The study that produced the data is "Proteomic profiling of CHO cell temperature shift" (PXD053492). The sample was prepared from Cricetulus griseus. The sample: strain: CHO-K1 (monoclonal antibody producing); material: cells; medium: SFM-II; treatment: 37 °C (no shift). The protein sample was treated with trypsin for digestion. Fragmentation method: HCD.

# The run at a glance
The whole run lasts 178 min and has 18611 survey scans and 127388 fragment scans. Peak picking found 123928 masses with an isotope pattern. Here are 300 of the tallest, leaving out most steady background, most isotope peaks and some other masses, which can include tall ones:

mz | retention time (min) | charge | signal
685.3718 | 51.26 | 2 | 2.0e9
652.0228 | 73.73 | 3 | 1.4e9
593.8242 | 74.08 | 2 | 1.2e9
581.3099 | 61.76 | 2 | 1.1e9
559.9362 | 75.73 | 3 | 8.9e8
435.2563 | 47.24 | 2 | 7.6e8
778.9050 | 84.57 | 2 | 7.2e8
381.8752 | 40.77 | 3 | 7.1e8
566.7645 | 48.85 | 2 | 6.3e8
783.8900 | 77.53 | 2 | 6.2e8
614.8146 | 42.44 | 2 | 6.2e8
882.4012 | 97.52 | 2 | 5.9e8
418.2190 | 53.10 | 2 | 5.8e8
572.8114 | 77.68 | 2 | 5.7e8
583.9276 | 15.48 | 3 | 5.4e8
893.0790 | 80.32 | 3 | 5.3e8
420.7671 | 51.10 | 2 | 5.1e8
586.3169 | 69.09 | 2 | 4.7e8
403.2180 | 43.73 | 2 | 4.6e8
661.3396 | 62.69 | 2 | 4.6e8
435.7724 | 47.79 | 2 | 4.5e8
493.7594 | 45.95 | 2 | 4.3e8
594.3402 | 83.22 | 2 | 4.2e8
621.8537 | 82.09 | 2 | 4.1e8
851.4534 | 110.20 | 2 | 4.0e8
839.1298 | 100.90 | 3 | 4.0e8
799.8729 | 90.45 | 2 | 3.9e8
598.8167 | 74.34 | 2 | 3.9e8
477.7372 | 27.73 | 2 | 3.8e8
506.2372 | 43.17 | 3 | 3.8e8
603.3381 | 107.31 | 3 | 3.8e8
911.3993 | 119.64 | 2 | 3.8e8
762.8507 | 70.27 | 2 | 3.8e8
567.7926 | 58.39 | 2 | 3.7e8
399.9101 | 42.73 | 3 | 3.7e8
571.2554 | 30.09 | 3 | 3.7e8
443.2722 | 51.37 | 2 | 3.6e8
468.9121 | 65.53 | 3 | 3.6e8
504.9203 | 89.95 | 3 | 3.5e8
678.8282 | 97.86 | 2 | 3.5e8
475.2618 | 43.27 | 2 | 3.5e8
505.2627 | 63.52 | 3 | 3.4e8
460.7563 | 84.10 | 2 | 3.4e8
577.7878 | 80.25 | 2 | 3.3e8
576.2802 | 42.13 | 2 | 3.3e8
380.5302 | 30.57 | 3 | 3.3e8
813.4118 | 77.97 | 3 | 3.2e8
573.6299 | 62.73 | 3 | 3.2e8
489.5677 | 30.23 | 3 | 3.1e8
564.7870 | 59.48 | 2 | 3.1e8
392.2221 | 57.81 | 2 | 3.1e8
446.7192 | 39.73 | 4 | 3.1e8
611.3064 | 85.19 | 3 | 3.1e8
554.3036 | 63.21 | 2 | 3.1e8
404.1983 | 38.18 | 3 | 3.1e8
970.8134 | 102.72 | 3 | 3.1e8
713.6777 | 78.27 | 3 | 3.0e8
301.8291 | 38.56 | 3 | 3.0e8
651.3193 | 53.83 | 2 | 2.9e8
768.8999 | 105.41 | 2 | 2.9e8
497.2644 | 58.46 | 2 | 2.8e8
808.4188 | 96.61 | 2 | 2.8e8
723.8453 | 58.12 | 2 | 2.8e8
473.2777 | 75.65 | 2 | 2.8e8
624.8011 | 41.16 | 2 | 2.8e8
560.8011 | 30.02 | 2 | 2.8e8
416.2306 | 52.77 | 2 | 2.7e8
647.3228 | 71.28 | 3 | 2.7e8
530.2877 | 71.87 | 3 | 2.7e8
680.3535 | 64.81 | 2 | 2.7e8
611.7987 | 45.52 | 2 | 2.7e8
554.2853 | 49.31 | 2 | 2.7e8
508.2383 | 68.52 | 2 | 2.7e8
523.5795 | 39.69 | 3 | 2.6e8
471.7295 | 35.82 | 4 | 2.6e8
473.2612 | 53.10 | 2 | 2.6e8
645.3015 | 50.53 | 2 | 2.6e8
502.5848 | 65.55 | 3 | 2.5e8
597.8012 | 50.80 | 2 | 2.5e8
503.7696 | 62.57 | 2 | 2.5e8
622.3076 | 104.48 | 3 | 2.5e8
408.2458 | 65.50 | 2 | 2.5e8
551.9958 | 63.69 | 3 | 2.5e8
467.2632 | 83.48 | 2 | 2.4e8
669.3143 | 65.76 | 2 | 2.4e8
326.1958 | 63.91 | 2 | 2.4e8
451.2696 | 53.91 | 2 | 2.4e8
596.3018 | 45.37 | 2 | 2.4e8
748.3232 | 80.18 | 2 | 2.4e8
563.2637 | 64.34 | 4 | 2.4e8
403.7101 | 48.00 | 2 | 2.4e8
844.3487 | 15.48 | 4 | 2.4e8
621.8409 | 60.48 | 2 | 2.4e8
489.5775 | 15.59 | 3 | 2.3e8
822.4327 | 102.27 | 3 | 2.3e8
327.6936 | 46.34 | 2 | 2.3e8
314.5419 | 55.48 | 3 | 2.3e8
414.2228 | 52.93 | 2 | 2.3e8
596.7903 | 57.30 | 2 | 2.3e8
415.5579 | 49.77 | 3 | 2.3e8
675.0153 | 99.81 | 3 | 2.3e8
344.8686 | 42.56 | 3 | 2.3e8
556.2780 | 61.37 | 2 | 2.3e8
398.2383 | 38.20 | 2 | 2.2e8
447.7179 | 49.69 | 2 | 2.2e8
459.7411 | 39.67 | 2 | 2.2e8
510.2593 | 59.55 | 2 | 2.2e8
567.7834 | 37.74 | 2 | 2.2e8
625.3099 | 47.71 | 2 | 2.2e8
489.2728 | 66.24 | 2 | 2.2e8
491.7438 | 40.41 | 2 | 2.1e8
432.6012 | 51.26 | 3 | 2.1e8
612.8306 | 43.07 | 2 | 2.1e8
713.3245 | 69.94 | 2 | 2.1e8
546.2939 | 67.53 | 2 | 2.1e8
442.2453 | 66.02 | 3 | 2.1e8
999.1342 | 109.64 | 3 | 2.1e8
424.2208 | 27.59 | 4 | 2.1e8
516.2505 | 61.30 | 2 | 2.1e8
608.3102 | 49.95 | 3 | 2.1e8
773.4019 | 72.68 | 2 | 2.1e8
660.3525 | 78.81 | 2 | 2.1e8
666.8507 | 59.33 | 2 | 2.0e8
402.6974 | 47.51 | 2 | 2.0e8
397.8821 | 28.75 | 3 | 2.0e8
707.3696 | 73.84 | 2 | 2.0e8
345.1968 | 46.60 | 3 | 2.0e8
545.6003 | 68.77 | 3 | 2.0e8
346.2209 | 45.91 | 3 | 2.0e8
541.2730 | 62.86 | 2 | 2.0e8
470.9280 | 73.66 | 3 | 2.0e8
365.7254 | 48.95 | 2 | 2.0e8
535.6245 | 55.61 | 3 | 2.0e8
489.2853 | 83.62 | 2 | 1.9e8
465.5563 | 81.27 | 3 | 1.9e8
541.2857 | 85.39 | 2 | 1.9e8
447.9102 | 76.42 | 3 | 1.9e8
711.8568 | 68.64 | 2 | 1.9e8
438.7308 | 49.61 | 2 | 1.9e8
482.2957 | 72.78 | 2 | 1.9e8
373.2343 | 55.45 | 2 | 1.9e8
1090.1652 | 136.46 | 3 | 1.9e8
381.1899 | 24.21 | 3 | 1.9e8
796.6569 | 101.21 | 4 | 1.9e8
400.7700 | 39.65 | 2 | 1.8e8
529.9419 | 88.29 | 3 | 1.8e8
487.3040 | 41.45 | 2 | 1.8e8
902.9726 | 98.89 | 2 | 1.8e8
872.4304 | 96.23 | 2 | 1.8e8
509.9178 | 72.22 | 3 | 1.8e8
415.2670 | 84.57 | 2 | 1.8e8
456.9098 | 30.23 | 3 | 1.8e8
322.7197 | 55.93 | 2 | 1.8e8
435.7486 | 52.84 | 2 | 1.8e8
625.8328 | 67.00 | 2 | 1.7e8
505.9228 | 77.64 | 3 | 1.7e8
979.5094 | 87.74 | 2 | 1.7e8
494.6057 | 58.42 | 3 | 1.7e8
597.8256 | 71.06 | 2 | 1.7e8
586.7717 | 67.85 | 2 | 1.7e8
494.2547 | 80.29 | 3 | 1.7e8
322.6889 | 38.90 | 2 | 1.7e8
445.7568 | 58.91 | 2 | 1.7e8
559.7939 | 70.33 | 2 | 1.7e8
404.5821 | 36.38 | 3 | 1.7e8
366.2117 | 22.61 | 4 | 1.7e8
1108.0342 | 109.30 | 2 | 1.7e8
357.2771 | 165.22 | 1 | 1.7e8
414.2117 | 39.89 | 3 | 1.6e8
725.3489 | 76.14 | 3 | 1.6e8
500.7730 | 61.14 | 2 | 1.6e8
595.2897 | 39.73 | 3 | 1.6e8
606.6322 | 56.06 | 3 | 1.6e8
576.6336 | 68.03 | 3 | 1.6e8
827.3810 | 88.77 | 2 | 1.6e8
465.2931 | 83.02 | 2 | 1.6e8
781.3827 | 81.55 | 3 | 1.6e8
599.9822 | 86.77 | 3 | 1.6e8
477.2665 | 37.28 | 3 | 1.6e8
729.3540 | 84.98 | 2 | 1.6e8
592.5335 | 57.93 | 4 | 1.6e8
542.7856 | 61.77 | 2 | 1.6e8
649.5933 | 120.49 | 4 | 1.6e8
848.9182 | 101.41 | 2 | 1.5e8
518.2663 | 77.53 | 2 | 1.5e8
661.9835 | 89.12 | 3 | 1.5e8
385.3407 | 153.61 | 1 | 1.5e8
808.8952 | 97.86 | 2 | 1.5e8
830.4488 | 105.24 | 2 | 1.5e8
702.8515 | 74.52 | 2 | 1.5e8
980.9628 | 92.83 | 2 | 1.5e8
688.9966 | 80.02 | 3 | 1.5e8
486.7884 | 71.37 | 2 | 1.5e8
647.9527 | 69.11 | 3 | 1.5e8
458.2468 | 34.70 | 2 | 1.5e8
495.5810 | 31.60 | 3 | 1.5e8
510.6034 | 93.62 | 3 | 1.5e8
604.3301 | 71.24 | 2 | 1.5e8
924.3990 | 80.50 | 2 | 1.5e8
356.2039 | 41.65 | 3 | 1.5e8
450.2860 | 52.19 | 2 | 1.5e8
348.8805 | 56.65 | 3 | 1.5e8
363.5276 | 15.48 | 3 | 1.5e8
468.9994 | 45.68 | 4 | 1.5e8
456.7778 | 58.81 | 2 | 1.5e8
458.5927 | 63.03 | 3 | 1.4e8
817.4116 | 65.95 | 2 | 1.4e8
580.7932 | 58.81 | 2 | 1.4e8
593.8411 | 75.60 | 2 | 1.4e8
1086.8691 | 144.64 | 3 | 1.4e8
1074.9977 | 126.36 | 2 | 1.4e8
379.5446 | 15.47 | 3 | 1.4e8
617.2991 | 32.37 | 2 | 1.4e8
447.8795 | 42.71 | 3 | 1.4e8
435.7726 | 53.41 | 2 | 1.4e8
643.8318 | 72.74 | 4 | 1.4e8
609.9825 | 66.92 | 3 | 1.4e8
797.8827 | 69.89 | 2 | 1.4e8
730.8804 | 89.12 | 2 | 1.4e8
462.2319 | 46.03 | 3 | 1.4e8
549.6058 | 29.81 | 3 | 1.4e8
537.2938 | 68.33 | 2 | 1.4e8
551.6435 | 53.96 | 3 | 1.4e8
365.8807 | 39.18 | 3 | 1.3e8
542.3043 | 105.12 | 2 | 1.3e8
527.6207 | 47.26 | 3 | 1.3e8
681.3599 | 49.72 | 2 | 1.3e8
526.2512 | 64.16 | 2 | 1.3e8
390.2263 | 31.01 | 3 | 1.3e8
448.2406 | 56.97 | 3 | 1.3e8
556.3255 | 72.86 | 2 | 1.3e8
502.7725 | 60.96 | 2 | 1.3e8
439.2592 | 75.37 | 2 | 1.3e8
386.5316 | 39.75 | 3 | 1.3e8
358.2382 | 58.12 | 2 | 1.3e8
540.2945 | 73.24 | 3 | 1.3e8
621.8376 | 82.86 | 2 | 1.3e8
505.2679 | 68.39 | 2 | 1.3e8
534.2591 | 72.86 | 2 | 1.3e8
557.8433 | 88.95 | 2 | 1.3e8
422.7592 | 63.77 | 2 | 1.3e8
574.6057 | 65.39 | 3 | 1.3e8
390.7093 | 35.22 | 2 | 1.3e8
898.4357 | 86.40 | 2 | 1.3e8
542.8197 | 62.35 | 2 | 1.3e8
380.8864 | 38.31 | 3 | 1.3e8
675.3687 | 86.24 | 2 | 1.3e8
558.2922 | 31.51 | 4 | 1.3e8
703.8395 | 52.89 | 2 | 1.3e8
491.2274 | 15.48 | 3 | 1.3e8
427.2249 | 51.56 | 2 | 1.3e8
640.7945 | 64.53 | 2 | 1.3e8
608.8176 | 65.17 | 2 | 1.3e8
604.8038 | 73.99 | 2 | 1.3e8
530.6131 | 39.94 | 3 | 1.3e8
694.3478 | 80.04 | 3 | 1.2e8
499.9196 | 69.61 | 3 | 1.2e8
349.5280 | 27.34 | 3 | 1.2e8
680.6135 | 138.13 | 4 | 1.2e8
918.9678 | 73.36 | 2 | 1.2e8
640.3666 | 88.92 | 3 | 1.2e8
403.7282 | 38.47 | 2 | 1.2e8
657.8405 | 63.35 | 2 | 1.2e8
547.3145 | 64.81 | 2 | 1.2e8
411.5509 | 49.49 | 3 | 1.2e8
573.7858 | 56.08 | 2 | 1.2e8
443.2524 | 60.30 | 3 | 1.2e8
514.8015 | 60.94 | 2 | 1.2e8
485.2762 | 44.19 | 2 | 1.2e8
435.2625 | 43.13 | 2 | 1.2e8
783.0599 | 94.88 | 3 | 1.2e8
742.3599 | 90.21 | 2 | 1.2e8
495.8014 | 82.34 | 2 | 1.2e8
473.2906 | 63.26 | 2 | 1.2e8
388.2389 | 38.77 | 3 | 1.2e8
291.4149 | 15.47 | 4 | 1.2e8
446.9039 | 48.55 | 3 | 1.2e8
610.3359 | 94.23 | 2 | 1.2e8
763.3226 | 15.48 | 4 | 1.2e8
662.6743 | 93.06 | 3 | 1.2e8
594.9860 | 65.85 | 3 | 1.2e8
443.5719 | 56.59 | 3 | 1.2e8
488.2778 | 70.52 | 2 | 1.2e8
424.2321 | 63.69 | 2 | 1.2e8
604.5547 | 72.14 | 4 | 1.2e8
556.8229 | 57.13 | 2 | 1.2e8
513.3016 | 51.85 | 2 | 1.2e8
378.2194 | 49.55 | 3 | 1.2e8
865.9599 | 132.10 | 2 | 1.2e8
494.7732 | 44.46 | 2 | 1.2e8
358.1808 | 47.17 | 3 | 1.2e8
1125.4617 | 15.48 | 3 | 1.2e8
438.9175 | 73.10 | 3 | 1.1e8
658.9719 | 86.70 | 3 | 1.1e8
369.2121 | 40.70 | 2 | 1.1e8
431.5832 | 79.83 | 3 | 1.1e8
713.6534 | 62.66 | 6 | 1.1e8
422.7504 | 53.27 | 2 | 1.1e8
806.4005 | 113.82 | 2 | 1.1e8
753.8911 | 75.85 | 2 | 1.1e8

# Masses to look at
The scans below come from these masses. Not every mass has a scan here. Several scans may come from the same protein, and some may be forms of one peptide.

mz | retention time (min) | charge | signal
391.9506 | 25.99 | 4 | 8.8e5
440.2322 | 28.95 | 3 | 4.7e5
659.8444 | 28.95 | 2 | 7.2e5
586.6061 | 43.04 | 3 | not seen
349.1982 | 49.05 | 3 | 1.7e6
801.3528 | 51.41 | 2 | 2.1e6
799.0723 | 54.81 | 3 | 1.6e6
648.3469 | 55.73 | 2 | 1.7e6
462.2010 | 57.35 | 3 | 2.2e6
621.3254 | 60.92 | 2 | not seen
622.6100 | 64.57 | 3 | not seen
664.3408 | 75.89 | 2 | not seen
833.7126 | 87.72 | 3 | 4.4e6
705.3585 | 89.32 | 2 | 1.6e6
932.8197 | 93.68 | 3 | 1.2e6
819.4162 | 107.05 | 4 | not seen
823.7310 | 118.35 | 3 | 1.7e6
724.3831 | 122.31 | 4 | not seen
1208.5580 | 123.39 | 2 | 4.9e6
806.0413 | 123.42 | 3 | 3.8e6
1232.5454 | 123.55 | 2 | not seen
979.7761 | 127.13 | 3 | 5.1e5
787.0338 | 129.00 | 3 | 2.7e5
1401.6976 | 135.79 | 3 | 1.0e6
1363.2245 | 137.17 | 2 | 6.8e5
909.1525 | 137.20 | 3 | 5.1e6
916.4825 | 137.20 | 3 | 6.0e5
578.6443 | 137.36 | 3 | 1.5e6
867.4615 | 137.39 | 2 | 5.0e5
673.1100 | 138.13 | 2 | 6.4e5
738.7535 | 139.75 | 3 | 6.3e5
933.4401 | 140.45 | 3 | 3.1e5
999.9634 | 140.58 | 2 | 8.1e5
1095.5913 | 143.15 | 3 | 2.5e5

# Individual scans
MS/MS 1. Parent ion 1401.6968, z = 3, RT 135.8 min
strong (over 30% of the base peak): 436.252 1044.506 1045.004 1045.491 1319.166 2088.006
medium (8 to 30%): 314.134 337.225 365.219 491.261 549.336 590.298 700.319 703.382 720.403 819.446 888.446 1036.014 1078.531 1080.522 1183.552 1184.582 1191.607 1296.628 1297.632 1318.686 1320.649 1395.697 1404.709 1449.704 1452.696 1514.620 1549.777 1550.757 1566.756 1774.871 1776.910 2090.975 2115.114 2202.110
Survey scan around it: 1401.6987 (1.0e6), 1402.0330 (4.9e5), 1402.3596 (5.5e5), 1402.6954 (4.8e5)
Top hit: IQVDEDPSADLLVGNPGPLAIPESPEVEELC[Carbamidomethyl]VSQISWAK picked at isotope +1
ID confidence: highly likely, 90%
Annotation:
491.261  y4
819.446  y7
1078.531  y9
1191.607  y10
1320.649  y11
1449.704  y12
1774.871  y15
2088.006  y18
1044.506  y18^2
1318.686  y24^2
700.319  b6
1183.552  b11
1296.628  b12
1395.697  b13
1452.696  b14
1566.756  b15
2115.114  b21
1184.582  y21-NH3^2
314.134  internal-PES
365.219  internal-PGPL
549.336  internal-PGPLAI
1045.004  y18^2+i
1297.632  b12+i

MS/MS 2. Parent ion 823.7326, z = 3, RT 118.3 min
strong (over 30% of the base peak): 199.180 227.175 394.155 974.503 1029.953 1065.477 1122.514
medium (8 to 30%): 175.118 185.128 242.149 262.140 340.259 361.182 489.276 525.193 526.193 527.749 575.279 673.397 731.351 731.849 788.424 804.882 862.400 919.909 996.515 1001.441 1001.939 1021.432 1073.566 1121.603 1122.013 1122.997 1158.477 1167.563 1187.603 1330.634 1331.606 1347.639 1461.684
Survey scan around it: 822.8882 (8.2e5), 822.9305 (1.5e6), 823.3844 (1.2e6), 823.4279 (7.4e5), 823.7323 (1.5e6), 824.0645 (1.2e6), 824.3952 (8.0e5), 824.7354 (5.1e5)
Top hit: LLLAGYDDFNC[Carbamidomethyl]NVWDALKADR
ID confidence: almost certain, 99%
Annotation:
175.118  y1
361.182  y3
489.276  y4
673.397  y6
788.424  y7
974.503  y8
1073.566  y9
1187.603  y10
1347.639  y11
1461.684  y12
731.351  y12^2
804.882  y13^2
862.400  y14^2
919.909  y15^2
1001.441  y16^2
1029.953  y17^2
1065.477  y18^2
1122.013  y19^2
227.175  b2
340.259  b3
1021.432  y17-NH3^2
199.180  a2
185.128  internal-LA
242.149  internal-LAG
731.849  y12^2+i
1001.939  y16^2+i
1122.514  y19^2+i

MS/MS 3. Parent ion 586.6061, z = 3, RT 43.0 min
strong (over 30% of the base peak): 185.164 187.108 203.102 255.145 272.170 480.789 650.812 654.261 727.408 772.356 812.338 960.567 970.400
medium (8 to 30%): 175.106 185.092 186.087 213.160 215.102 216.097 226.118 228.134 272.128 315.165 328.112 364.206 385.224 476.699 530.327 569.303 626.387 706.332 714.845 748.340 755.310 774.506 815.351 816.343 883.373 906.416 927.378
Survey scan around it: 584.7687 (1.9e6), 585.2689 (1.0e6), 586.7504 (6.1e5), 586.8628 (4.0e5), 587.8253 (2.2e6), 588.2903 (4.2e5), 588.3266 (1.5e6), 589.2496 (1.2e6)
Top hit: DVDQETGEDLNPNRR
ID confidence: highly likely, 90%
Annotation:
385.224  y6^2
650.812  y11^2
714.845  y12^2
772.356  y13^2
215.102  b2
706.332  y12-NH3^2
187.108  a2

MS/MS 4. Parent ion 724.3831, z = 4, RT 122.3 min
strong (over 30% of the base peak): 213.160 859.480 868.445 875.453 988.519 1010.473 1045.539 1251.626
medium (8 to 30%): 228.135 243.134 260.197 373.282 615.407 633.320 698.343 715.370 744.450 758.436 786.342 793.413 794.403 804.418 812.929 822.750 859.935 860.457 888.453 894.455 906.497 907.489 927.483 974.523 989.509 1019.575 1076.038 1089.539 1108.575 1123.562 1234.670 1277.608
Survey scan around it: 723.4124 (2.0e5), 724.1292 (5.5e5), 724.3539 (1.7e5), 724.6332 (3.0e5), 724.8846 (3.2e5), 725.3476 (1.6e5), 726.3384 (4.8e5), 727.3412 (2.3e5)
Top hit: LVESHLDSEIQKLDQIGEDELELLK picked at isotope +1
ID confidence: almost certain, 99%
Annotation:
260.197  y2
373.282  y3
615.407  y5
744.450  y6
859.480  y7
988.519  y8
1045.539  y9
894.455  y23^3
927.483  y24^3
213.160  b2
794.403  b7
1010.473  b9
1123.562  b10
1251.626  b11
804.418  b14^2
868.445  b15^2
859.935  b15-NH3^2
243.134  internal-EI

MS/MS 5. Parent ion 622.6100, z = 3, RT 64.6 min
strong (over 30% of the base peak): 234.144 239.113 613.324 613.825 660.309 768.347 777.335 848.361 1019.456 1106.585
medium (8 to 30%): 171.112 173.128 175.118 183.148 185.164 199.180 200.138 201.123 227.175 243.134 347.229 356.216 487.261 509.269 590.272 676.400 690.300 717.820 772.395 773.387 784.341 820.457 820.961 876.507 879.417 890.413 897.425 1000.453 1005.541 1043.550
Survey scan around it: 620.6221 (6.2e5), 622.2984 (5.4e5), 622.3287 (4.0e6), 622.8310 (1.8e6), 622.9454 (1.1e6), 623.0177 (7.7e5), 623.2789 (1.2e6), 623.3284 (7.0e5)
Top hit: GLC[Carbamidomethyl]TDYRPSPEGWGDR
ID confidence: highly likely, 90%
Annotation:
175.118  y1
590.272  y5
1000.453  y9
660.309  y11^2
717.820  y12^2
768.347  y13^2
848.361  y14^2
171.112  b2
Probably co-isolated: HTESLESLLSK/2 at m/z 622.33, with y2 234.144, b2 239.113, y3 347.229, b7 784.341, y8 876.507, b8 897.425, y9 1005.541, y10 1106.585

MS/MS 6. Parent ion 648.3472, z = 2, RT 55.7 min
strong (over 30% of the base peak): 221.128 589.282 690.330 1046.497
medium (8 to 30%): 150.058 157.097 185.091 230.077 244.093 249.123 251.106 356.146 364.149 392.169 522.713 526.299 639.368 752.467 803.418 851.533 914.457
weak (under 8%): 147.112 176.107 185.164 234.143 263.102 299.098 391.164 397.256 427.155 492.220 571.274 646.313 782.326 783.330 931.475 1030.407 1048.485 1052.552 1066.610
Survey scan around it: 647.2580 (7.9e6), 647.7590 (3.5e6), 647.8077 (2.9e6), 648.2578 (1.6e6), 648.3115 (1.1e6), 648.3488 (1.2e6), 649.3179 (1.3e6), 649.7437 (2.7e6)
Top hit: NDSQVLIELHK
ID confidence: almost certain, 99%
Annotation:
147.112  y1
397.256  y3
526.299  y4
752.467  y6
851.533  y7
230.077  b2
299.098  b3-H2O
427.155  b4-H2O
Probably co-isolated: TFDQLTPEESK/2 at m/z 647.81, with y2 234.143, b2 249.123, b3 364.149, y5 589.282, y6 690.330, y7 803.418, y8 931.475, y9 1046.497

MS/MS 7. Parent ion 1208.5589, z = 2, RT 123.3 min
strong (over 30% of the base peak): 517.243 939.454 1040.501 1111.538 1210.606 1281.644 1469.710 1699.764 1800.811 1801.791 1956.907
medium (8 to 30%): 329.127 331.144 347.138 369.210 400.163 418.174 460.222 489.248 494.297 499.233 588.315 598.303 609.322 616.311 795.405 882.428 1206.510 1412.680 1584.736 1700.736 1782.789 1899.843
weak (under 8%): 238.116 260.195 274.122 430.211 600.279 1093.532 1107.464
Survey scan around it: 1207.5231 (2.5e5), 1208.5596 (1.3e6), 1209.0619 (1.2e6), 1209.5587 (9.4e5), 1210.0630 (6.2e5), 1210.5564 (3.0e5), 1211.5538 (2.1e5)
Top hit: VSC[Carbamidomethyl]LGVTDDGMAVATGSWDSFLK
ID confidence: almost certain, 99%
Annotation:
260.195  y2
494.297  y4
609.322  y5
795.405  y6
882.428  y7
939.454  y8
1040.501  y9
1111.538  y10
1210.606  y11
1281.644  y12
1412.680  y13
1469.710  y14
1584.736  y15
1699.764  y16
1800.811  y17
1956.907  y19
347.138  b3
460.222  b4
517.243  b5
616.311  b6
1206.510  b12
1093.532  y10-H2O
1782.789  y17-H2O
329.127  b3-H2O
499.233  b5-H2O
598.303  b6-H2O
489.248  a5
588.315  a6
274.122  internal-C[Carbamidomethyl]L
331.144  internal-C[Carbamidomethyl]LG
418.174  internal-SC[Carbamidomethyl]LG
430.211  internal-C[Carbamidomethyl]LGV

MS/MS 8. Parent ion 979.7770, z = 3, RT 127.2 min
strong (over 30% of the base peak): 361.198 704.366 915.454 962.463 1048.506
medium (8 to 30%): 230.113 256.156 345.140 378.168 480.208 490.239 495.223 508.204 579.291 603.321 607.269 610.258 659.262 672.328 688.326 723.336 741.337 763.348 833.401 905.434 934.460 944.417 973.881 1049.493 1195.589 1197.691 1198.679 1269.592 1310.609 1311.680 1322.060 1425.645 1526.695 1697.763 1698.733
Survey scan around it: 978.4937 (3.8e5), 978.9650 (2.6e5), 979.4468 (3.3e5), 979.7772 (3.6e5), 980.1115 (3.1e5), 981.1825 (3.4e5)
Top hit: TQDYVVGFTDLGNTDDFNTETLEWR picked at isotope +1
ID confidence: highly likely, 95%
Also possible: TQDYVVGFTDLGN[Deamidated]TDDFNTETLEWR - less likely, 5%
The extra dalton could be deamidation or an isotope peak.
Annotation under the best match:
361.198  y2
490.239  y3
603.321  y4
704.366  y5
833.401  y6
934.460  y7
1048.506  y8
1195.589  y9
1310.609  y10
1425.645  y11
1526.695  y12
1697.763  y14
230.113  b2
345.140  b3
508.204  b4
607.269  b5
763.348  b7
688.326  b6-H2O
480.208  a4
378.168  internal-DYV

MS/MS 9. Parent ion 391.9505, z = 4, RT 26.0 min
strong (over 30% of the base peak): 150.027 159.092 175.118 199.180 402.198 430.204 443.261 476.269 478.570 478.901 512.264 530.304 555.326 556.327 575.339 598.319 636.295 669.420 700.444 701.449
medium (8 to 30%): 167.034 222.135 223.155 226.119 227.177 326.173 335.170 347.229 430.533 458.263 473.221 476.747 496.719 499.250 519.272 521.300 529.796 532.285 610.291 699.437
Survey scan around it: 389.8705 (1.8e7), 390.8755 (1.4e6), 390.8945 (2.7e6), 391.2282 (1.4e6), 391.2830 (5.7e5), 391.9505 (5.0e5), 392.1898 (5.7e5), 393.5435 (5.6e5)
Top hit: LQNWAHEKDPQAK
ID confidence: highly likely, 90%
Annotation:
443.261  y4
222.135  y4^2
476.747  y8^2
512.264  y9^2
610.291  b10^2
159.092  imm(W)

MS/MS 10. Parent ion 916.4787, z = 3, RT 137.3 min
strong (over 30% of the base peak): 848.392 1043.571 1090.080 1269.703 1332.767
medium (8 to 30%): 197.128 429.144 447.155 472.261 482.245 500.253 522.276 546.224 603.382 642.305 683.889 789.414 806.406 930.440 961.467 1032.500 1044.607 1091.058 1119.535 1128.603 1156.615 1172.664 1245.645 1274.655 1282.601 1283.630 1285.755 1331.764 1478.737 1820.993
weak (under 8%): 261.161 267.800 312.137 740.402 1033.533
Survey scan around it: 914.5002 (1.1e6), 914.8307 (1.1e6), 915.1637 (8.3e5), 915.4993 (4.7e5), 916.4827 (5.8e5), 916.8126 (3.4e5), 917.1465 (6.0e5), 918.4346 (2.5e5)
Top hit: SLGPDVPELIILPVYSALPSEMQTR with a sodium ion in place of a proton (+21.982 Da); the site is not settled
ID confidence: about even, 40%
Also possible: another sequence or form - about even, 60%
Annotation:
848.392  y7
961.467  y8
1032.500  y9
1119.535  y10
1282.601  y11
1478.737  y13
1090.080  y19^2
1245.645  y22^2
930.440  b9
1156.615  b11
1269.703  b12
197.128  internal-VP

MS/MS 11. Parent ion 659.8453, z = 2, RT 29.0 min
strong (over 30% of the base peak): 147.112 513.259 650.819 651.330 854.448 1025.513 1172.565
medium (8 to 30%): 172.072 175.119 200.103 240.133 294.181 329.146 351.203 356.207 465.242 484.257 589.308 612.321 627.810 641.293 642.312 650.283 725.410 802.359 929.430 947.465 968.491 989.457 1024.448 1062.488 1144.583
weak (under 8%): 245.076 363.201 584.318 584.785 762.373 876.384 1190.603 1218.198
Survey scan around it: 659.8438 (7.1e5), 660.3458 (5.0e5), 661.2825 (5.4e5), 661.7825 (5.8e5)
Top hit: RAQQQLENGFK
ID confidence: almost certain, 99%
Annotation:
147.112  y1
294.181  y2
351.203  y3
465.242  y4
356.207  b3
484.257  b4
612.321  b5
725.410  b6
363.201  b6^2
854.448  b7
968.491  b8
1025.513  b9
513.259  b9^2
1172.565  b10
1144.583  y10-H2O
651.330  precursor-NH3^2
172.072  internal-NG
200.103  internal-AQ

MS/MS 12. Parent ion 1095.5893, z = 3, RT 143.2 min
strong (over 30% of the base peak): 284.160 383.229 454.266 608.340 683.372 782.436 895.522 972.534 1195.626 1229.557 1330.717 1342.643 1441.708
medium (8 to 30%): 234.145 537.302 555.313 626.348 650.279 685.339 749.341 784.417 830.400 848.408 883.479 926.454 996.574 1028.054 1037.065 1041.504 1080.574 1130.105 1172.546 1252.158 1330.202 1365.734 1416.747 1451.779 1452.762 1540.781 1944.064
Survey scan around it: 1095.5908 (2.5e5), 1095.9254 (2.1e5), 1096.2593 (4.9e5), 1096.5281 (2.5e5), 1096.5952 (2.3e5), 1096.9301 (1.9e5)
Top hit: [Acetyl]-AVAVATAGVLMVSEPGPAEELAKLEYLSLVSK
ID confidence: highly likely, 90%
Annotation:
234.145  y2
1944.064  y18
972.534  y18^2
1037.065  y19^2
1080.574  y20^2
1130.105  y21^2
1195.626  y22^2
1330.202  y25^2
1365.734  y26^2
1451.779  y28^2
284.160  b3
383.229  b4
454.266  b5
555.313  b6
626.348  b7
683.372  b8
782.436  b9
895.522  b10
1028.054  y19-H2O^2
537.302  b6-H2O
608.340  b7-H2O
Probably co-isolated: AGYTEQVVIGMDVAASEFFR/2 at m/z 1095.52, with b6 650.279, b7 749.341, b8 848.408, y9 1041.504, y11 1229.557, y12 1342.643, y13 1441.708, y14 1540.781

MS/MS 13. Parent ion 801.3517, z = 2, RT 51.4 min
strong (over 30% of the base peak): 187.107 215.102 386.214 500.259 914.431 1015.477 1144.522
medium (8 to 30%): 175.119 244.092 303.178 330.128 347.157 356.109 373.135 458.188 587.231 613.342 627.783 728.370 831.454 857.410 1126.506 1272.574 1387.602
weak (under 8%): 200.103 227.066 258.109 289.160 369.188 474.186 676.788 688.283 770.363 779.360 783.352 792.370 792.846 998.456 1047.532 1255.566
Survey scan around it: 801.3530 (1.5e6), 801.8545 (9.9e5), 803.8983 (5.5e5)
Top hit: DVDQETGEDLNPNR
ID confidence: almost certain, 99%
Annotation:
175.119  y1
289.160  y2
386.214  y3
500.259  y4
613.342  y5
728.370  y6
857.410  y7
914.431  y8
1015.477  y9
1144.522  y10
1272.574  y11
1387.602  y12
215.102  b2
330.128  b3
458.188  b4
587.231  b5
688.283  b6
369.188  y3-NH3
998.456  y9-NH3
1126.506  y10-H2O
1255.566  y11-NH3
627.783  y11-H2O^2
187.107  a2
792.846  precursor-NH3^2
244.092  internal-DQ
258.109  internal-QE
373.135  internal-DQE
474.186  internal-DQET

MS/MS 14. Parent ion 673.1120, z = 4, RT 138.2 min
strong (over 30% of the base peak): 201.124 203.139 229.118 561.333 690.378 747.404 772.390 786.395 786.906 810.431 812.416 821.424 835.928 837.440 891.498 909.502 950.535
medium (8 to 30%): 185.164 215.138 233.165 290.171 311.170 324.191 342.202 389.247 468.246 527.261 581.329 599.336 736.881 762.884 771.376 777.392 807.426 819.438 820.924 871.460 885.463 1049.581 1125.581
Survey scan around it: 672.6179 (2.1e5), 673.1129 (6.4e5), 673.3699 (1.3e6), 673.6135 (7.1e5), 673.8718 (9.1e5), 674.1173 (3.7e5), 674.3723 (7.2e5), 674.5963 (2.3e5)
Top hit: none found

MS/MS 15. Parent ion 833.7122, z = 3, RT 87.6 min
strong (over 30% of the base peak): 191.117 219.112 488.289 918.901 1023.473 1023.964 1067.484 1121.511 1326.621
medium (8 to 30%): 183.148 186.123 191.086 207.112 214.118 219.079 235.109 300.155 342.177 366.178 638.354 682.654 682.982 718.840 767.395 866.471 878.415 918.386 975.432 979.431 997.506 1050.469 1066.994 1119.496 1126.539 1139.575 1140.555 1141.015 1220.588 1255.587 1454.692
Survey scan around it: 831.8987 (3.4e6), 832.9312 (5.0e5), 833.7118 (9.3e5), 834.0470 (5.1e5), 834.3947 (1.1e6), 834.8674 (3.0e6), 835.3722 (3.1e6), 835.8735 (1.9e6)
Top hit: FAFSPLSEEDEEDEQ[Deamidated]KEPMLK
ID confidence: about even, 55%
Also possible: FAFSPLSEEDEEDEQKEPMLK picked at isotope +1 - less likely, 20%; another sequence or form - less likely, 25%
The extra dalton could be deamidation or an isotope peak.
Annotation under the best match:
488.289  y4
918.901  y15^2
975.432  y16^2
1023.964  y17^2
1067.484  y18^2
1141.015  y19^2
219.112  b2
366.178  b3
191.117  a2

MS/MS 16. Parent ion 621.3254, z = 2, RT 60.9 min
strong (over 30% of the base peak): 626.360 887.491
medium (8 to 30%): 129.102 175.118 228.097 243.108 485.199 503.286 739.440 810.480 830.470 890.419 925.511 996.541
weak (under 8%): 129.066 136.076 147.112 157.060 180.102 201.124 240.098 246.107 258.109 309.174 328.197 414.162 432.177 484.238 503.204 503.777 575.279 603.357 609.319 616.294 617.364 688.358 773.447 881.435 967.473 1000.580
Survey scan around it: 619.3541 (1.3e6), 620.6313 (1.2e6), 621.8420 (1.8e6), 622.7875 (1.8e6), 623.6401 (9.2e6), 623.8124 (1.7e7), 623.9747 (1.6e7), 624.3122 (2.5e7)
Top hit: SSAADALPGPISR
ID confidence: almost certain, 99%
Annotation:
175.118  y1
626.360  y6
739.440  y7
810.480  y8
925.511  y9
996.541  y10
246.107  b3
432.177  b5
503.204  b6
616.294  b7
157.060  b2-H2O
228.097  b3-H2O
414.162  b5-H2O
485.199  b6-H2O
201.124  internal-IS
258.109  internal-AAD
Probably co-isolated: AGNLGGGVVTIER/2 at m/z 621.84, with b2 129.066, b3 243.108, y5 617.364, y7 773.447, y8 830.470, y9 887.491, y10 1000.580

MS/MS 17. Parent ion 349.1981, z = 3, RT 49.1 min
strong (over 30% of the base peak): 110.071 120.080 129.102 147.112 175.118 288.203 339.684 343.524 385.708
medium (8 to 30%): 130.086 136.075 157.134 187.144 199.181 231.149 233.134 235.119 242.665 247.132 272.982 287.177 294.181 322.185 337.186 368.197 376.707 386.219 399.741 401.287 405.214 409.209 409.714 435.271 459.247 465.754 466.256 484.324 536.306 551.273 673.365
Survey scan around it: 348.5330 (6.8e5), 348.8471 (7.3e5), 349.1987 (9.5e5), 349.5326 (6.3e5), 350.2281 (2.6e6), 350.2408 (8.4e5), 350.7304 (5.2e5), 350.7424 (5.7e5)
Top hit: KFPHLEFK
ID confidence: almost certain, 99%
Annotation:
147.112  y1
294.181  y2
536.306  y4
673.365  y5
337.186  y5^2
459.247  y7^2
376.707  b6^2
129.102  y1-H2O
130.086  y1-NH3
405.214  y3-H2O
247.132  b4-NH3^2
368.197  b6-NH3^2
343.524  precursor-NH3^3
235.119  internal-PH
110.071  imm(H)
120.080  imm(F)

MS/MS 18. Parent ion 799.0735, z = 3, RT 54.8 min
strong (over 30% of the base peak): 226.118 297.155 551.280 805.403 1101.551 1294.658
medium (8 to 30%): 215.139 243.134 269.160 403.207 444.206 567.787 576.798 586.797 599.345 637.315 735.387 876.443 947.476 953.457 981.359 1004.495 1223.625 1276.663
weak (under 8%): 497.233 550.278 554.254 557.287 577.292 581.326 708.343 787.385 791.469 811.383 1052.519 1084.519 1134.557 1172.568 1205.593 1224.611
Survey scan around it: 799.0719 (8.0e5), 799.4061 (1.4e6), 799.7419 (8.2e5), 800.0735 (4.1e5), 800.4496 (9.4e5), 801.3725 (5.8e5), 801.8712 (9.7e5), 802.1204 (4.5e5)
Top hit: ELVKEPLGNDGAAPGAAPASGSTASK
ID confidence: highly likely, 90%
Annotation:
550.278  y6
637.315  y7
708.343  y8
805.403  y9
403.207  y9^2
876.443  y10
947.476  y11
1004.495  y12
1101.551  y13
551.280  y13^2
586.797  y14^2
243.134  b2
599.345  b5
576.798  b11^2
1223.625  b12
1294.658  b13
787.385  y9-H2O
1084.519  y13-NH3
581.326  b5-H2O
791.469  b7-H2O
567.787  b11-H2O^2
1276.663  b13-H2O
215.139  a2
226.118  internal-APG
297.155  internal-GAAP
497.233  internal-PLGND
554.254  internal-PLGNDG

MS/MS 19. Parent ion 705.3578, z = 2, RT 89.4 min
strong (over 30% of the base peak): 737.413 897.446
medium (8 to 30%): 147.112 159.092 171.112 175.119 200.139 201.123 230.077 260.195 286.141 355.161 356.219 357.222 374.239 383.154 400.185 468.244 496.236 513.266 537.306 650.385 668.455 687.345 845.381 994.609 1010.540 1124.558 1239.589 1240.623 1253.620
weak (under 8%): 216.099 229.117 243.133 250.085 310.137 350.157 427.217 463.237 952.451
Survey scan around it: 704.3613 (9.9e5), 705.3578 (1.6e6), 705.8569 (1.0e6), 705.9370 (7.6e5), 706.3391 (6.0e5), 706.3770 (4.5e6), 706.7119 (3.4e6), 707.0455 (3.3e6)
Top hit: GLDNIC[Carbamidomethyl]SIYNLK
ID confidence: almost certain, 99%
Annotation:
147.112  y1
260.195  y2
374.239  y3
537.306  y4
650.385  y5
737.413  y6
897.446  y7
1010.540  y8
1124.558  y9
1239.589  y10
171.112  b2
286.141  b3
400.185  b4
513.266  b5
383.154  b4-NH3
496.236  b5-NH3
201.123  internal-SI
229.117  internal-LD
230.077  internal-DN

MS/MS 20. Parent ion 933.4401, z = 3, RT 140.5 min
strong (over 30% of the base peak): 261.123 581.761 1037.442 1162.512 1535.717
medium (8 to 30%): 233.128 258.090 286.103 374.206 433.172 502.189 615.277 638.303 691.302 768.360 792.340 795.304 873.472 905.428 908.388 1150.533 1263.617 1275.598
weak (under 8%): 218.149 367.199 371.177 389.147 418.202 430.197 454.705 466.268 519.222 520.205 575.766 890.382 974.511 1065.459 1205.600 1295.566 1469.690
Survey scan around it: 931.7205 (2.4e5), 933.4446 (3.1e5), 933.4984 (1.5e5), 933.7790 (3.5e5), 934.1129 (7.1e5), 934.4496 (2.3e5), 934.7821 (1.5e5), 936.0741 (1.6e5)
Top hit: FC[Carbamidomethyl]C[Carbamidomethyl]LDVLEILPYLPC[Carbamidomethyl]LTASDQDR
ID confidence: almost certain, 99%
Annotation:
418.202  y3
691.302  y6
792.340  y7
905.428  y8
1065.459  y9
1162.512  y10
581.761  y10^2
1275.598  y11
638.303  y11^2
1535.717  y13
768.360  y13^2
795.304  b6
908.388  b7
1037.442  b8
1150.533  b9
1263.617  b10
890.382  b7-H2O
233.128  internal-PY-CO
258.090  internal-PC[Carbamidomethyl]
261.123  internal-PY
371.177  internal-LPC[Carbamidomethyl]
374.206  internal-LPY
389.147  internal-C[Carbamidomethyl]LD

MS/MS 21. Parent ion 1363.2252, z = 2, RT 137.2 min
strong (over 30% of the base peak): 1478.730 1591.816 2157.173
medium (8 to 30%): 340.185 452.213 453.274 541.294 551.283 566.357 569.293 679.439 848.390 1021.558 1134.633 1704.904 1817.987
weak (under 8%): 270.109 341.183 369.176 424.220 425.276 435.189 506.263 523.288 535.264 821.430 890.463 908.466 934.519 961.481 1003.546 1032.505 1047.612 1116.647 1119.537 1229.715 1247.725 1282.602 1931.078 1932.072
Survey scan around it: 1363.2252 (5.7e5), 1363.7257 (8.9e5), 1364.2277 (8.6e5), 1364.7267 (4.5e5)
Top hit: SLGPDVPELIILPVYSALPSEMQTR
ID confidence: almost certain, 99%
Annotation:
535.264  y4
848.390  y7
961.481  y8
1032.505  y9
1119.537  y10
1282.602  y11
1478.730  y13
1591.816  y14
1704.904  y15
1817.987  y16
1931.078  y17
2157.173  y19
569.293  b6
908.466  b9
1021.558  b10
1134.633  b11
1247.725  b12
452.213  b5-H2O
551.283  b6-H2O
890.463  b9-H2O
1003.546  b10-H2O
1116.647  b11-H2O
1229.715  b12-H2O
541.294  a6
270.109  internal-GPD
340.185  internal-PEL
369.176  internal-GPDV
453.274  internal-PELI
566.357  internal-PELII
679.439  internal-PELIIL
1932.072  y17+i

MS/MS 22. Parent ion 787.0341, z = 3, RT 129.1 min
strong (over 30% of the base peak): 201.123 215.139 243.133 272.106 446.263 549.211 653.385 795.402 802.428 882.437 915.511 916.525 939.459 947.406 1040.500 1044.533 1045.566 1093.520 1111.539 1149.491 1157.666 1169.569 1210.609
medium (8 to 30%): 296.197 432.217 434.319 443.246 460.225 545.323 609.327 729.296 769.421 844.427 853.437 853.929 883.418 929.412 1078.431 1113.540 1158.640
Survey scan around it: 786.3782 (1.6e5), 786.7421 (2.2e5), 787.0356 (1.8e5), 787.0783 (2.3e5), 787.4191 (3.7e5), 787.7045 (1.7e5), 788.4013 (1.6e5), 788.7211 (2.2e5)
Relative to scan 7, this peptide measures about 57.02 Da lighter. Recurring here: that scan's y5, y6, y7, y8, y9, y10 and y11. Shifted by that mass: that scan's b5 to 460.225, b12 to 1149.491.
Top hit: VSCLGVTDDGMAVATGSWDSFLK
ID confidence: highly likely, 90%
Annotation:
609.327  y5
795.402  y6
882.437  y7
939.459  y8
1040.500  y9
1111.539  y10
1210.609  y11
460.225  b5
947.406  b10
1149.491  b12
1093.520  y10-H2O
272.106  b3-H2O
929.412  b10-H2O
201.123  internal-VT

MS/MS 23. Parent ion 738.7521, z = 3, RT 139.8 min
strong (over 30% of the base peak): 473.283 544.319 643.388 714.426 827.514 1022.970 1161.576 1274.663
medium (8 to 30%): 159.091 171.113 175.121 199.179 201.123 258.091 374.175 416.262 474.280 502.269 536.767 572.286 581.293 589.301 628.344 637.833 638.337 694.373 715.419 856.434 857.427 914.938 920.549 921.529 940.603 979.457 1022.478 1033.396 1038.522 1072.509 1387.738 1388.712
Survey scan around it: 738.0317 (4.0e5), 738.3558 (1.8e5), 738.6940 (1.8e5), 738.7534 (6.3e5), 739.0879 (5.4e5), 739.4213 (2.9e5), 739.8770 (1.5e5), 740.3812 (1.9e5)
Top hit: KLDELQEFSAIILAVAGLQR
ID confidence: almost certain, 99%
Annotation:
175.121  y1
416.262  y3
473.283  y4
544.319  y5
643.388  y6
714.426  y7
827.514  y8
940.603  y9
856.434  b7
1161.576  b10
581.293  b10^2
1274.663  b11
637.833  b11^2
1387.738  b12
694.373  b12^2
536.767  b9-H2O^2
572.286  b10-H2O^2
171.113  internal-AV
638.337  b11^2+i

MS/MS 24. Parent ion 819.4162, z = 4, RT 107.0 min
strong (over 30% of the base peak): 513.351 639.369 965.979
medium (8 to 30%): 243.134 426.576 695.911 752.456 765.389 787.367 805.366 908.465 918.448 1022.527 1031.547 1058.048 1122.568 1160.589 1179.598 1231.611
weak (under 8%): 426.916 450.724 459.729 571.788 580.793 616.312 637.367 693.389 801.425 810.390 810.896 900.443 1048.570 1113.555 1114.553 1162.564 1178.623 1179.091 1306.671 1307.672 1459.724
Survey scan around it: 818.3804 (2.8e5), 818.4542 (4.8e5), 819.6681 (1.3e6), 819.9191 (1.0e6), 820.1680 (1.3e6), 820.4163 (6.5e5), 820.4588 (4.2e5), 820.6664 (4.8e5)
Top hit: TM[Oxidation]LDEEDVKVAVDVLKELEALMPSAAGQEK
ID confidence: about even, 60%
Also possible: another sequence or form - about even, 40%
Annotation:
918.448  y9
459.729  y9^2
1031.547  y10
1231.611  y12
616.312  y12^2
801.425  y15^2
965.979  b17^2
1022.527  b18^2
1122.568  b20^2
1179.091  b21^2
900.443  y9-H2O
450.724  y9-H2O^2
1113.555  b20-H2O^2
1179.598  b21^2+i

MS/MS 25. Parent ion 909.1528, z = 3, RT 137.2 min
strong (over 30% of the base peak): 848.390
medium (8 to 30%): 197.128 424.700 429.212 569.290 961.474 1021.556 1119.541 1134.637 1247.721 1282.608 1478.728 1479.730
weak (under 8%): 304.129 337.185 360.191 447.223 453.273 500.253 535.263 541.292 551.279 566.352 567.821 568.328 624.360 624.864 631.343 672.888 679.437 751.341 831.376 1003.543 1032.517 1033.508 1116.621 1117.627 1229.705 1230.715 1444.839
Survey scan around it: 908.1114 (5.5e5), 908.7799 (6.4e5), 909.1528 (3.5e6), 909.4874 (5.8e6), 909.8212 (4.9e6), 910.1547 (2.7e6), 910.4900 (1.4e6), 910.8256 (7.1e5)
Same neutral mass as scan 21, at another charge and at about the same time. Recurring here: scan 21's b12, y4, y7, y8, y9, y10, y11 and y13.
Top hit: SLGPDVPELIILPVYSALPSEMQTR
ID confidence: highly likely, 90%
Annotation:
535.263  y4
751.341  y6
848.390  y7
424.700  y7^2
961.474  y8
1032.517  y9
1119.541  y10
1282.608  y11
1478.728  y13
569.290  b6
1021.556  b10
1134.637  b11
1247.721  b12
337.185  b4-H2O
551.279  b6-H2O
1003.543  b10-H2O
1116.621  b11-H2O
1229.705  b12-H2O
197.128  internal-VP
360.191  internal-PVY
447.223  internal-PVYS
453.273  internal-PELI
566.352  internal-PELII
631.343  internal-PVYSAL
679.437  internal-PELIIL
1117.627  b11-H2O+i
1230.715  b12-H2O+i
1479.730  y13+i

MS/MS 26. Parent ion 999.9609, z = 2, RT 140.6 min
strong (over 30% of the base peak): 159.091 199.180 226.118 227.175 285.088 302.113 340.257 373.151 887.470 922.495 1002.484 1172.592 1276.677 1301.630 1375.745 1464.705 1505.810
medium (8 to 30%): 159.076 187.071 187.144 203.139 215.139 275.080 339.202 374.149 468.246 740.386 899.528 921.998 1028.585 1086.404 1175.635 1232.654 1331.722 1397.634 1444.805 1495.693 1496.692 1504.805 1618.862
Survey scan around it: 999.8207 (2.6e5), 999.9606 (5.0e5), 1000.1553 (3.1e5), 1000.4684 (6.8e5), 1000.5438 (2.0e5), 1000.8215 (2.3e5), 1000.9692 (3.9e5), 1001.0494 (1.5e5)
Top hit: LLLAGYDDFNC[Carbamidomethyl]NVWDAL
ID confidence: more likely than not, 65%
Also possible: another sequence or form - less likely, 35%
Annotation:
203.139  y2
227.175  b2
340.257  b3
1495.693  b13
199.180  a2
373.151  internal-WDA
374.149  internal-C[Carbamidomethyl]NV
159.091  imm(W)
1496.692  b13+i

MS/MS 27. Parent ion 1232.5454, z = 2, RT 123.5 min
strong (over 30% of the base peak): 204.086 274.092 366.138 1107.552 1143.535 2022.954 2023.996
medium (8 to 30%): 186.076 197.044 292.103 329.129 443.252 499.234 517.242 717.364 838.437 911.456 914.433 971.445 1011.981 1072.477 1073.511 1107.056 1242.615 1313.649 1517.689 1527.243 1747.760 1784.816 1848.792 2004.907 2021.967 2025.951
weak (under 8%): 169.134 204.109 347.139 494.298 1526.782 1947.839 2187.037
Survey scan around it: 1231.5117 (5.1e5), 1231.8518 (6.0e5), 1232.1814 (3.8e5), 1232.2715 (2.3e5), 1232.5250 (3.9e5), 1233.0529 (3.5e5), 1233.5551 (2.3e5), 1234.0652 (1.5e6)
Compared with scan 7, the neutral mass is about 47.97 Da heavier. Shared peaks include that scan's b3, b5 and y4. Shifted by that mass: scan 7's y14 to 1517.689, y16 to 1747.760, y17 to 1848.792, y19 to 2004.907.
Top hit: VSC[Carbamidomethyl]LGVTDDGM[Oxidation]AVATGSW[Dioxidation]DSFLK
ID confidence: highly likely, 85%
Also possible: another sequence or form - less likely, 15%
Annotation:
494.298  y4
914.433  y7
971.445  y8
1072.477  y9
1143.535  y10
1242.615  y11
1313.649  y12
1517.689  y14
1747.760  y16
1848.792  y17
1947.839  y18
2004.907  y19
347.139  b3
517.242  b5
717.364  b7
329.129  b3-H2O
499.234  b5-H2O

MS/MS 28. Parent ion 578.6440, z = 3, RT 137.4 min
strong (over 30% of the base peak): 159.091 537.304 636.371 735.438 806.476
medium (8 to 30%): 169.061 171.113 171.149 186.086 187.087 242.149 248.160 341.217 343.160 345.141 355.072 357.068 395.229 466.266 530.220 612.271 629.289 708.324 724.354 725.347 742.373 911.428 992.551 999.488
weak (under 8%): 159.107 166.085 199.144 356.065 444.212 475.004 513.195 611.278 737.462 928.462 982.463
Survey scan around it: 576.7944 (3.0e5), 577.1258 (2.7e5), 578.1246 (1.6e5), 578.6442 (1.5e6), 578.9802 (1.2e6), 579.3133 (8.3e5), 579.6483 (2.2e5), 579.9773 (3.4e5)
Top hit: ANTNEVLWAVVAAFTK
ID confidence: almost certain, 99%
Annotation:
248.160  y2
395.229  y3
466.266  y4
537.304  y5
636.371  y6
735.438  y7
806.476  y8
992.551  y9
186.086  b2
530.220  b5
629.289  b6
742.373  b7
999.488  b9
169.061  b2-NH3
513.195  b5-NH3
611.278  b6-H2O
725.347  b7-NH3
911.428  b8-NH3
982.463  b9-NH3
171.113  internal-AV
171.149  internal-VV-CO
199.144  internal-VV
242.149  internal-VAA
341.217  internal-AVVA
343.160  internal-NEV
345.141  internal-TNE
444.212  internal-TNEV
159.091  imm(W)

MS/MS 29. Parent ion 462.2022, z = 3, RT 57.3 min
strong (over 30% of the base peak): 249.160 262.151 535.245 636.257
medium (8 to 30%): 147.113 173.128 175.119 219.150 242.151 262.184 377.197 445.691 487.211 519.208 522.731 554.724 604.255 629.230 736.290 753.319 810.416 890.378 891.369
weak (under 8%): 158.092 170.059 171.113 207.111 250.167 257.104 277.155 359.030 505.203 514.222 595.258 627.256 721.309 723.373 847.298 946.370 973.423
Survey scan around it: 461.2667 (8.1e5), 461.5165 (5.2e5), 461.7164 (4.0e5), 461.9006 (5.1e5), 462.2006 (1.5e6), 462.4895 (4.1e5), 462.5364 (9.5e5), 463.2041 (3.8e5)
Top hit: IYAM[Oxidation]HW[Dioxidation]GTDSR
ID confidence: highly likely, 90%
Annotation:
175.119  y1
262.151  y2
535.245  y5
753.319  y6
890.378  y7
445.691  y7^2
519.208  y8^2
554.724  y9^2
636.257  y10^2
277.155  b2
158.092  y1-NH3
736.290  y6-NH3
487.211  y8-CH4SO^2
522.731  y9-CH4SO^2
627.256  y10-H2O^2
249.160  a2

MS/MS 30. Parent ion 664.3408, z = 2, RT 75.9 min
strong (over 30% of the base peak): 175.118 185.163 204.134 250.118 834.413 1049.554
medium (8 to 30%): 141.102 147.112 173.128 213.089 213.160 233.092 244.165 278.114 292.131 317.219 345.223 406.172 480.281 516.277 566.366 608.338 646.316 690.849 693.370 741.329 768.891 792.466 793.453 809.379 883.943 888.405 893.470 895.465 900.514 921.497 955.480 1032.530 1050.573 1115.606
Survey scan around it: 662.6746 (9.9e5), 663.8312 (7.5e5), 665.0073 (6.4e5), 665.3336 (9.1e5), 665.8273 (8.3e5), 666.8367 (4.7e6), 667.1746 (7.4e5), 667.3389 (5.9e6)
Top hit: NYQEALQYIGK picked at isotope +1
ID confidence: almost certain, 99%
Annotation:
147.112  y1
204.134  y2
317.219  y3
480.281  y4
608.338  y5
792.466  y7
921.497  y8
1049.554  y9
278.114  b2
406.172  b3
1032.530  y9-NH3
516.277  y9-H2O^2
250.118  a2
292.131  internal-YQ

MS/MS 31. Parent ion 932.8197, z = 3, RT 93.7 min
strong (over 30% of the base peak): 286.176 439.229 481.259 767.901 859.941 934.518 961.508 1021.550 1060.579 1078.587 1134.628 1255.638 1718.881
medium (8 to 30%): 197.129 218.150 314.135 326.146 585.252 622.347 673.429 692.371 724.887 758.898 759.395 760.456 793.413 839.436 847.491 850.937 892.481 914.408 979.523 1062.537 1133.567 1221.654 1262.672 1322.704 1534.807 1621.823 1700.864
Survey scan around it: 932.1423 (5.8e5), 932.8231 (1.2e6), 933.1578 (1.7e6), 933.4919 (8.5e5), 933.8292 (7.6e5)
Top hit: TSHLPGVTVSVPSPDTSLSSSSTGLALAK
ID confidence: almost certain, 99%
Annotation:
218.150  y2
673.429  y7
760.456  y8
847.491  y9
934.518  y10
1021.550  y11
1134.628  y12
1221.654  y13
1322.704  y14
1534.807  y16
767.901  y16^2
1621.823  y17
1718.881  y18
859.941  y18^2
326.146  b3
439.229  b4
692.371  b7
793.413  b8
892.481  b9
979.523  b10
1078.587  b11
1262.672  b13
758.898  y16-H2O^2
759.395  y16-NH3^2
1700.864  y18-H2O
850.937  y18-H2O^2
961.508  b10-H2O
481.259  b10-H2O^2
1060.579  b11-H2O
197.129  internal-VP
286.176  internal-VSV
314.135  internal-PDT
585.252  internal-PSPDTS

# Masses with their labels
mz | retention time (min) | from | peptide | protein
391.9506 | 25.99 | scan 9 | LQNWAHEKDPQAK | Porphobilinogen deaminase (A0A061I1P9)
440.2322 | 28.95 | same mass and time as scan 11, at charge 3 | RAQQQLENGFK | Cdc42-interacting protein 4 (G3HCL8)
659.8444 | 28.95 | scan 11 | RAQQQLENGFK | Cdc42-interacting protein 4 (G3HCL8)
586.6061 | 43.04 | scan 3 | DVDQETGEDLNPNRR | ATP-dependent RNA helicase DHX8 (A0A8C2MST9)
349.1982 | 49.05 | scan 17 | KFPHLEFK | Porphobilinogen deaminase (A0A061I1P9)
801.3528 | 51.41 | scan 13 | DVDQETGEDLNPNR | ATP-dependent RNA helicase DHX8 (A0A8C2MST9)
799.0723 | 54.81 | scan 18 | ELVKEPLGNDGAAPGAAPASGSTASK | Porphobilinogen deaminase (A0A061I1P9)
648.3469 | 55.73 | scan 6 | NDSQVLIELHK | Cdc42-interacting protein 4 (G3HCL8)
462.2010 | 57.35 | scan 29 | IYAM[Oxidation]HW[Dioxidation]GTDSR | GNB1
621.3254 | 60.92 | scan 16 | SSAADALPGPISR | Ncoa5
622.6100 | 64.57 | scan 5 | GLC[Carbamidomethyl]TDYRPSPEGWGDR | Porphobilinogen deaminase (A0A061I1P9)
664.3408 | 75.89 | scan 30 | NYQEALQYIGK picked at isotope +1 | Porphobilinogen deaminase (A0A061I1P9)
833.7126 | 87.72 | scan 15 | FAFSPLSEEDEEDEQ[Deamidated]KEPMLK (uncertain) | Tmem87a, if the peptide is right
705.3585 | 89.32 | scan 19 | GLDNIC[Carbamidomethyl]SIYNLK | GNB1
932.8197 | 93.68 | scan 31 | TSHLPGVTVSVPSPDTSLSSSSTGLALAK | Mavs
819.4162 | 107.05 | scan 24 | TM[Oxidation]LDEEDVKVAVDVLKELEALMPSAAGQEK (uncertain) | ATP-dependent RNA helicase DHX8 (A0A8C2MST9), if the peptide is right
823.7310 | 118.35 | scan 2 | LLLAGYDDFNC[Carbamidomethyl]NVWDALKADR | GNB1
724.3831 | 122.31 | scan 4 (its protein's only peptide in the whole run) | LVESHLDSEIQKLDQIGEDELELLK picked at isotope +1 | Txndc9 (rests on one peptide)
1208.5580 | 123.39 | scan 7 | VSC[Carbamidomethyl]LGVTDDGMAVATGSWDSFLK | GNB1
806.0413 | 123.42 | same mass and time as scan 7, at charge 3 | VSC[Carbamidomethyl]LGVTDDGMAVATGSWDSFLK | GNB1
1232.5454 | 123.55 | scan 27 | VSC[Carbamidomethyl]LGVTDDGM[Oxidation]AVATGSW[Dioxidation]DSFLK | GNB1
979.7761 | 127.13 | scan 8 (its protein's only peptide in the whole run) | TQDYVVGFTDLGNTDDFNTETLEWR picked at isotope +1 | Txndc9 (rests on one peptide)
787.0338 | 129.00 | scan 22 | VSCLGVTDDGMAVATGSWDSFLK | GNB1
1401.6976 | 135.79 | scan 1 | IQVDEDPSADLLVGNPGPLAIPESPEVEELC[Carbamidomethyl]VSQISWAK picked at isotope +1 | Mavs
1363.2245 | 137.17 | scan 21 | SLGPDVPELIILPVYSALPSEMQTR | ATP-dependent RNA helicase DHX8 (A0A8C2MST9)
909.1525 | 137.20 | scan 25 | SLGPDVPELIILPVYSALPSEMQTR | ATP-dependent RNA helicase DHX8 (A0A8C2MST9)
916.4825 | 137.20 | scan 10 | SLGPDVPELIILPVYSALPSEMQTR + a sodium ion in place of a proton (+21.982 Da) (site open) (only a guess) | ATP-dependent RNA helicase DHX8 (A0A8C2MST9), if the peptide is right
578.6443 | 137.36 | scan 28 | ANTNEVLWAVVAAFTK | Golph3
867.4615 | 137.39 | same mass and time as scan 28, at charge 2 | ANTNEVLWAVVAAFTK | Golph3
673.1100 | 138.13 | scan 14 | unassigned | -
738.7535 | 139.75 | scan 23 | KLDELQEFSAIILAVAGLQR | Porphobilinogen deaminase (A0A061I1P9)
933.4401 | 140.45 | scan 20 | FC[Carbamidomethyl]C[Carbamidomethyl]LDVLEILPYLPC[Carbamidomethyl]LTASDQDR | Mavs
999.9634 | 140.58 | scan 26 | LLLAGYDDFNC[Carbamidomethyl]NVWDAL (uncertain) | GNB1, if the peptide is right
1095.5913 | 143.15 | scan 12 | [Acetyl]-AVAVATAGVLMVSEPGPAEELAKLEYLSLVSK | ATP-dependent RNA helicase DHX8 (A0A8C2MST9)

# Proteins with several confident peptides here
- Scans 1, 20 and 31: 3 peptides of Mitochondrial antiviral-signaling protein (Mavs, G3H421). These scans cover residues 19-41, 228-256 and 442-480 of its 505 residues.
- Scans 2, 7, 19, 22, 27 and 29: 4 peptides of Guanine nucleotide-binding protein G(I)/G(S)/G(T) subunit beta-1 (GNB1, Q6TMK6). These scans cover residues 58-68, 116-127, 284-304 and 315-337 of its 340 residues. Scan 26 may belong here too.
- Scans 3, 12, 13, 21 and 25: 4 peptides of ATP-dependent RNA helicase DHX8 (A0A8C2MST9). These scans cover residues 2-33, 349-363 and 811-835 of its 1232 residues. Scans 10 and 24 may belong here too.
- Scans 4 and 8: 2 peptides of Thioredoxin domain-containing protein 9 (Txndc9, A0A9J7EVQ7). These scans cover residues 70-94 and 200-224 of its 272 residues.
- Scans 5, 9, 17, 18, 23 and 30: 6 peptides of Porphobilinogen deaminase (H671_4g12995, A0A061I1P9). These scans cover residues 16-41, 503-513, 544-559, 609-621, 992-999 and 1011-1030 of its 1196 residues.
- Scans 6 and 11: 2 peptides of Cdc42-interacting protein 4 (I79_008229, G3HCL8). These scans cover residues 122-132 and 263-273 of its 610 residues.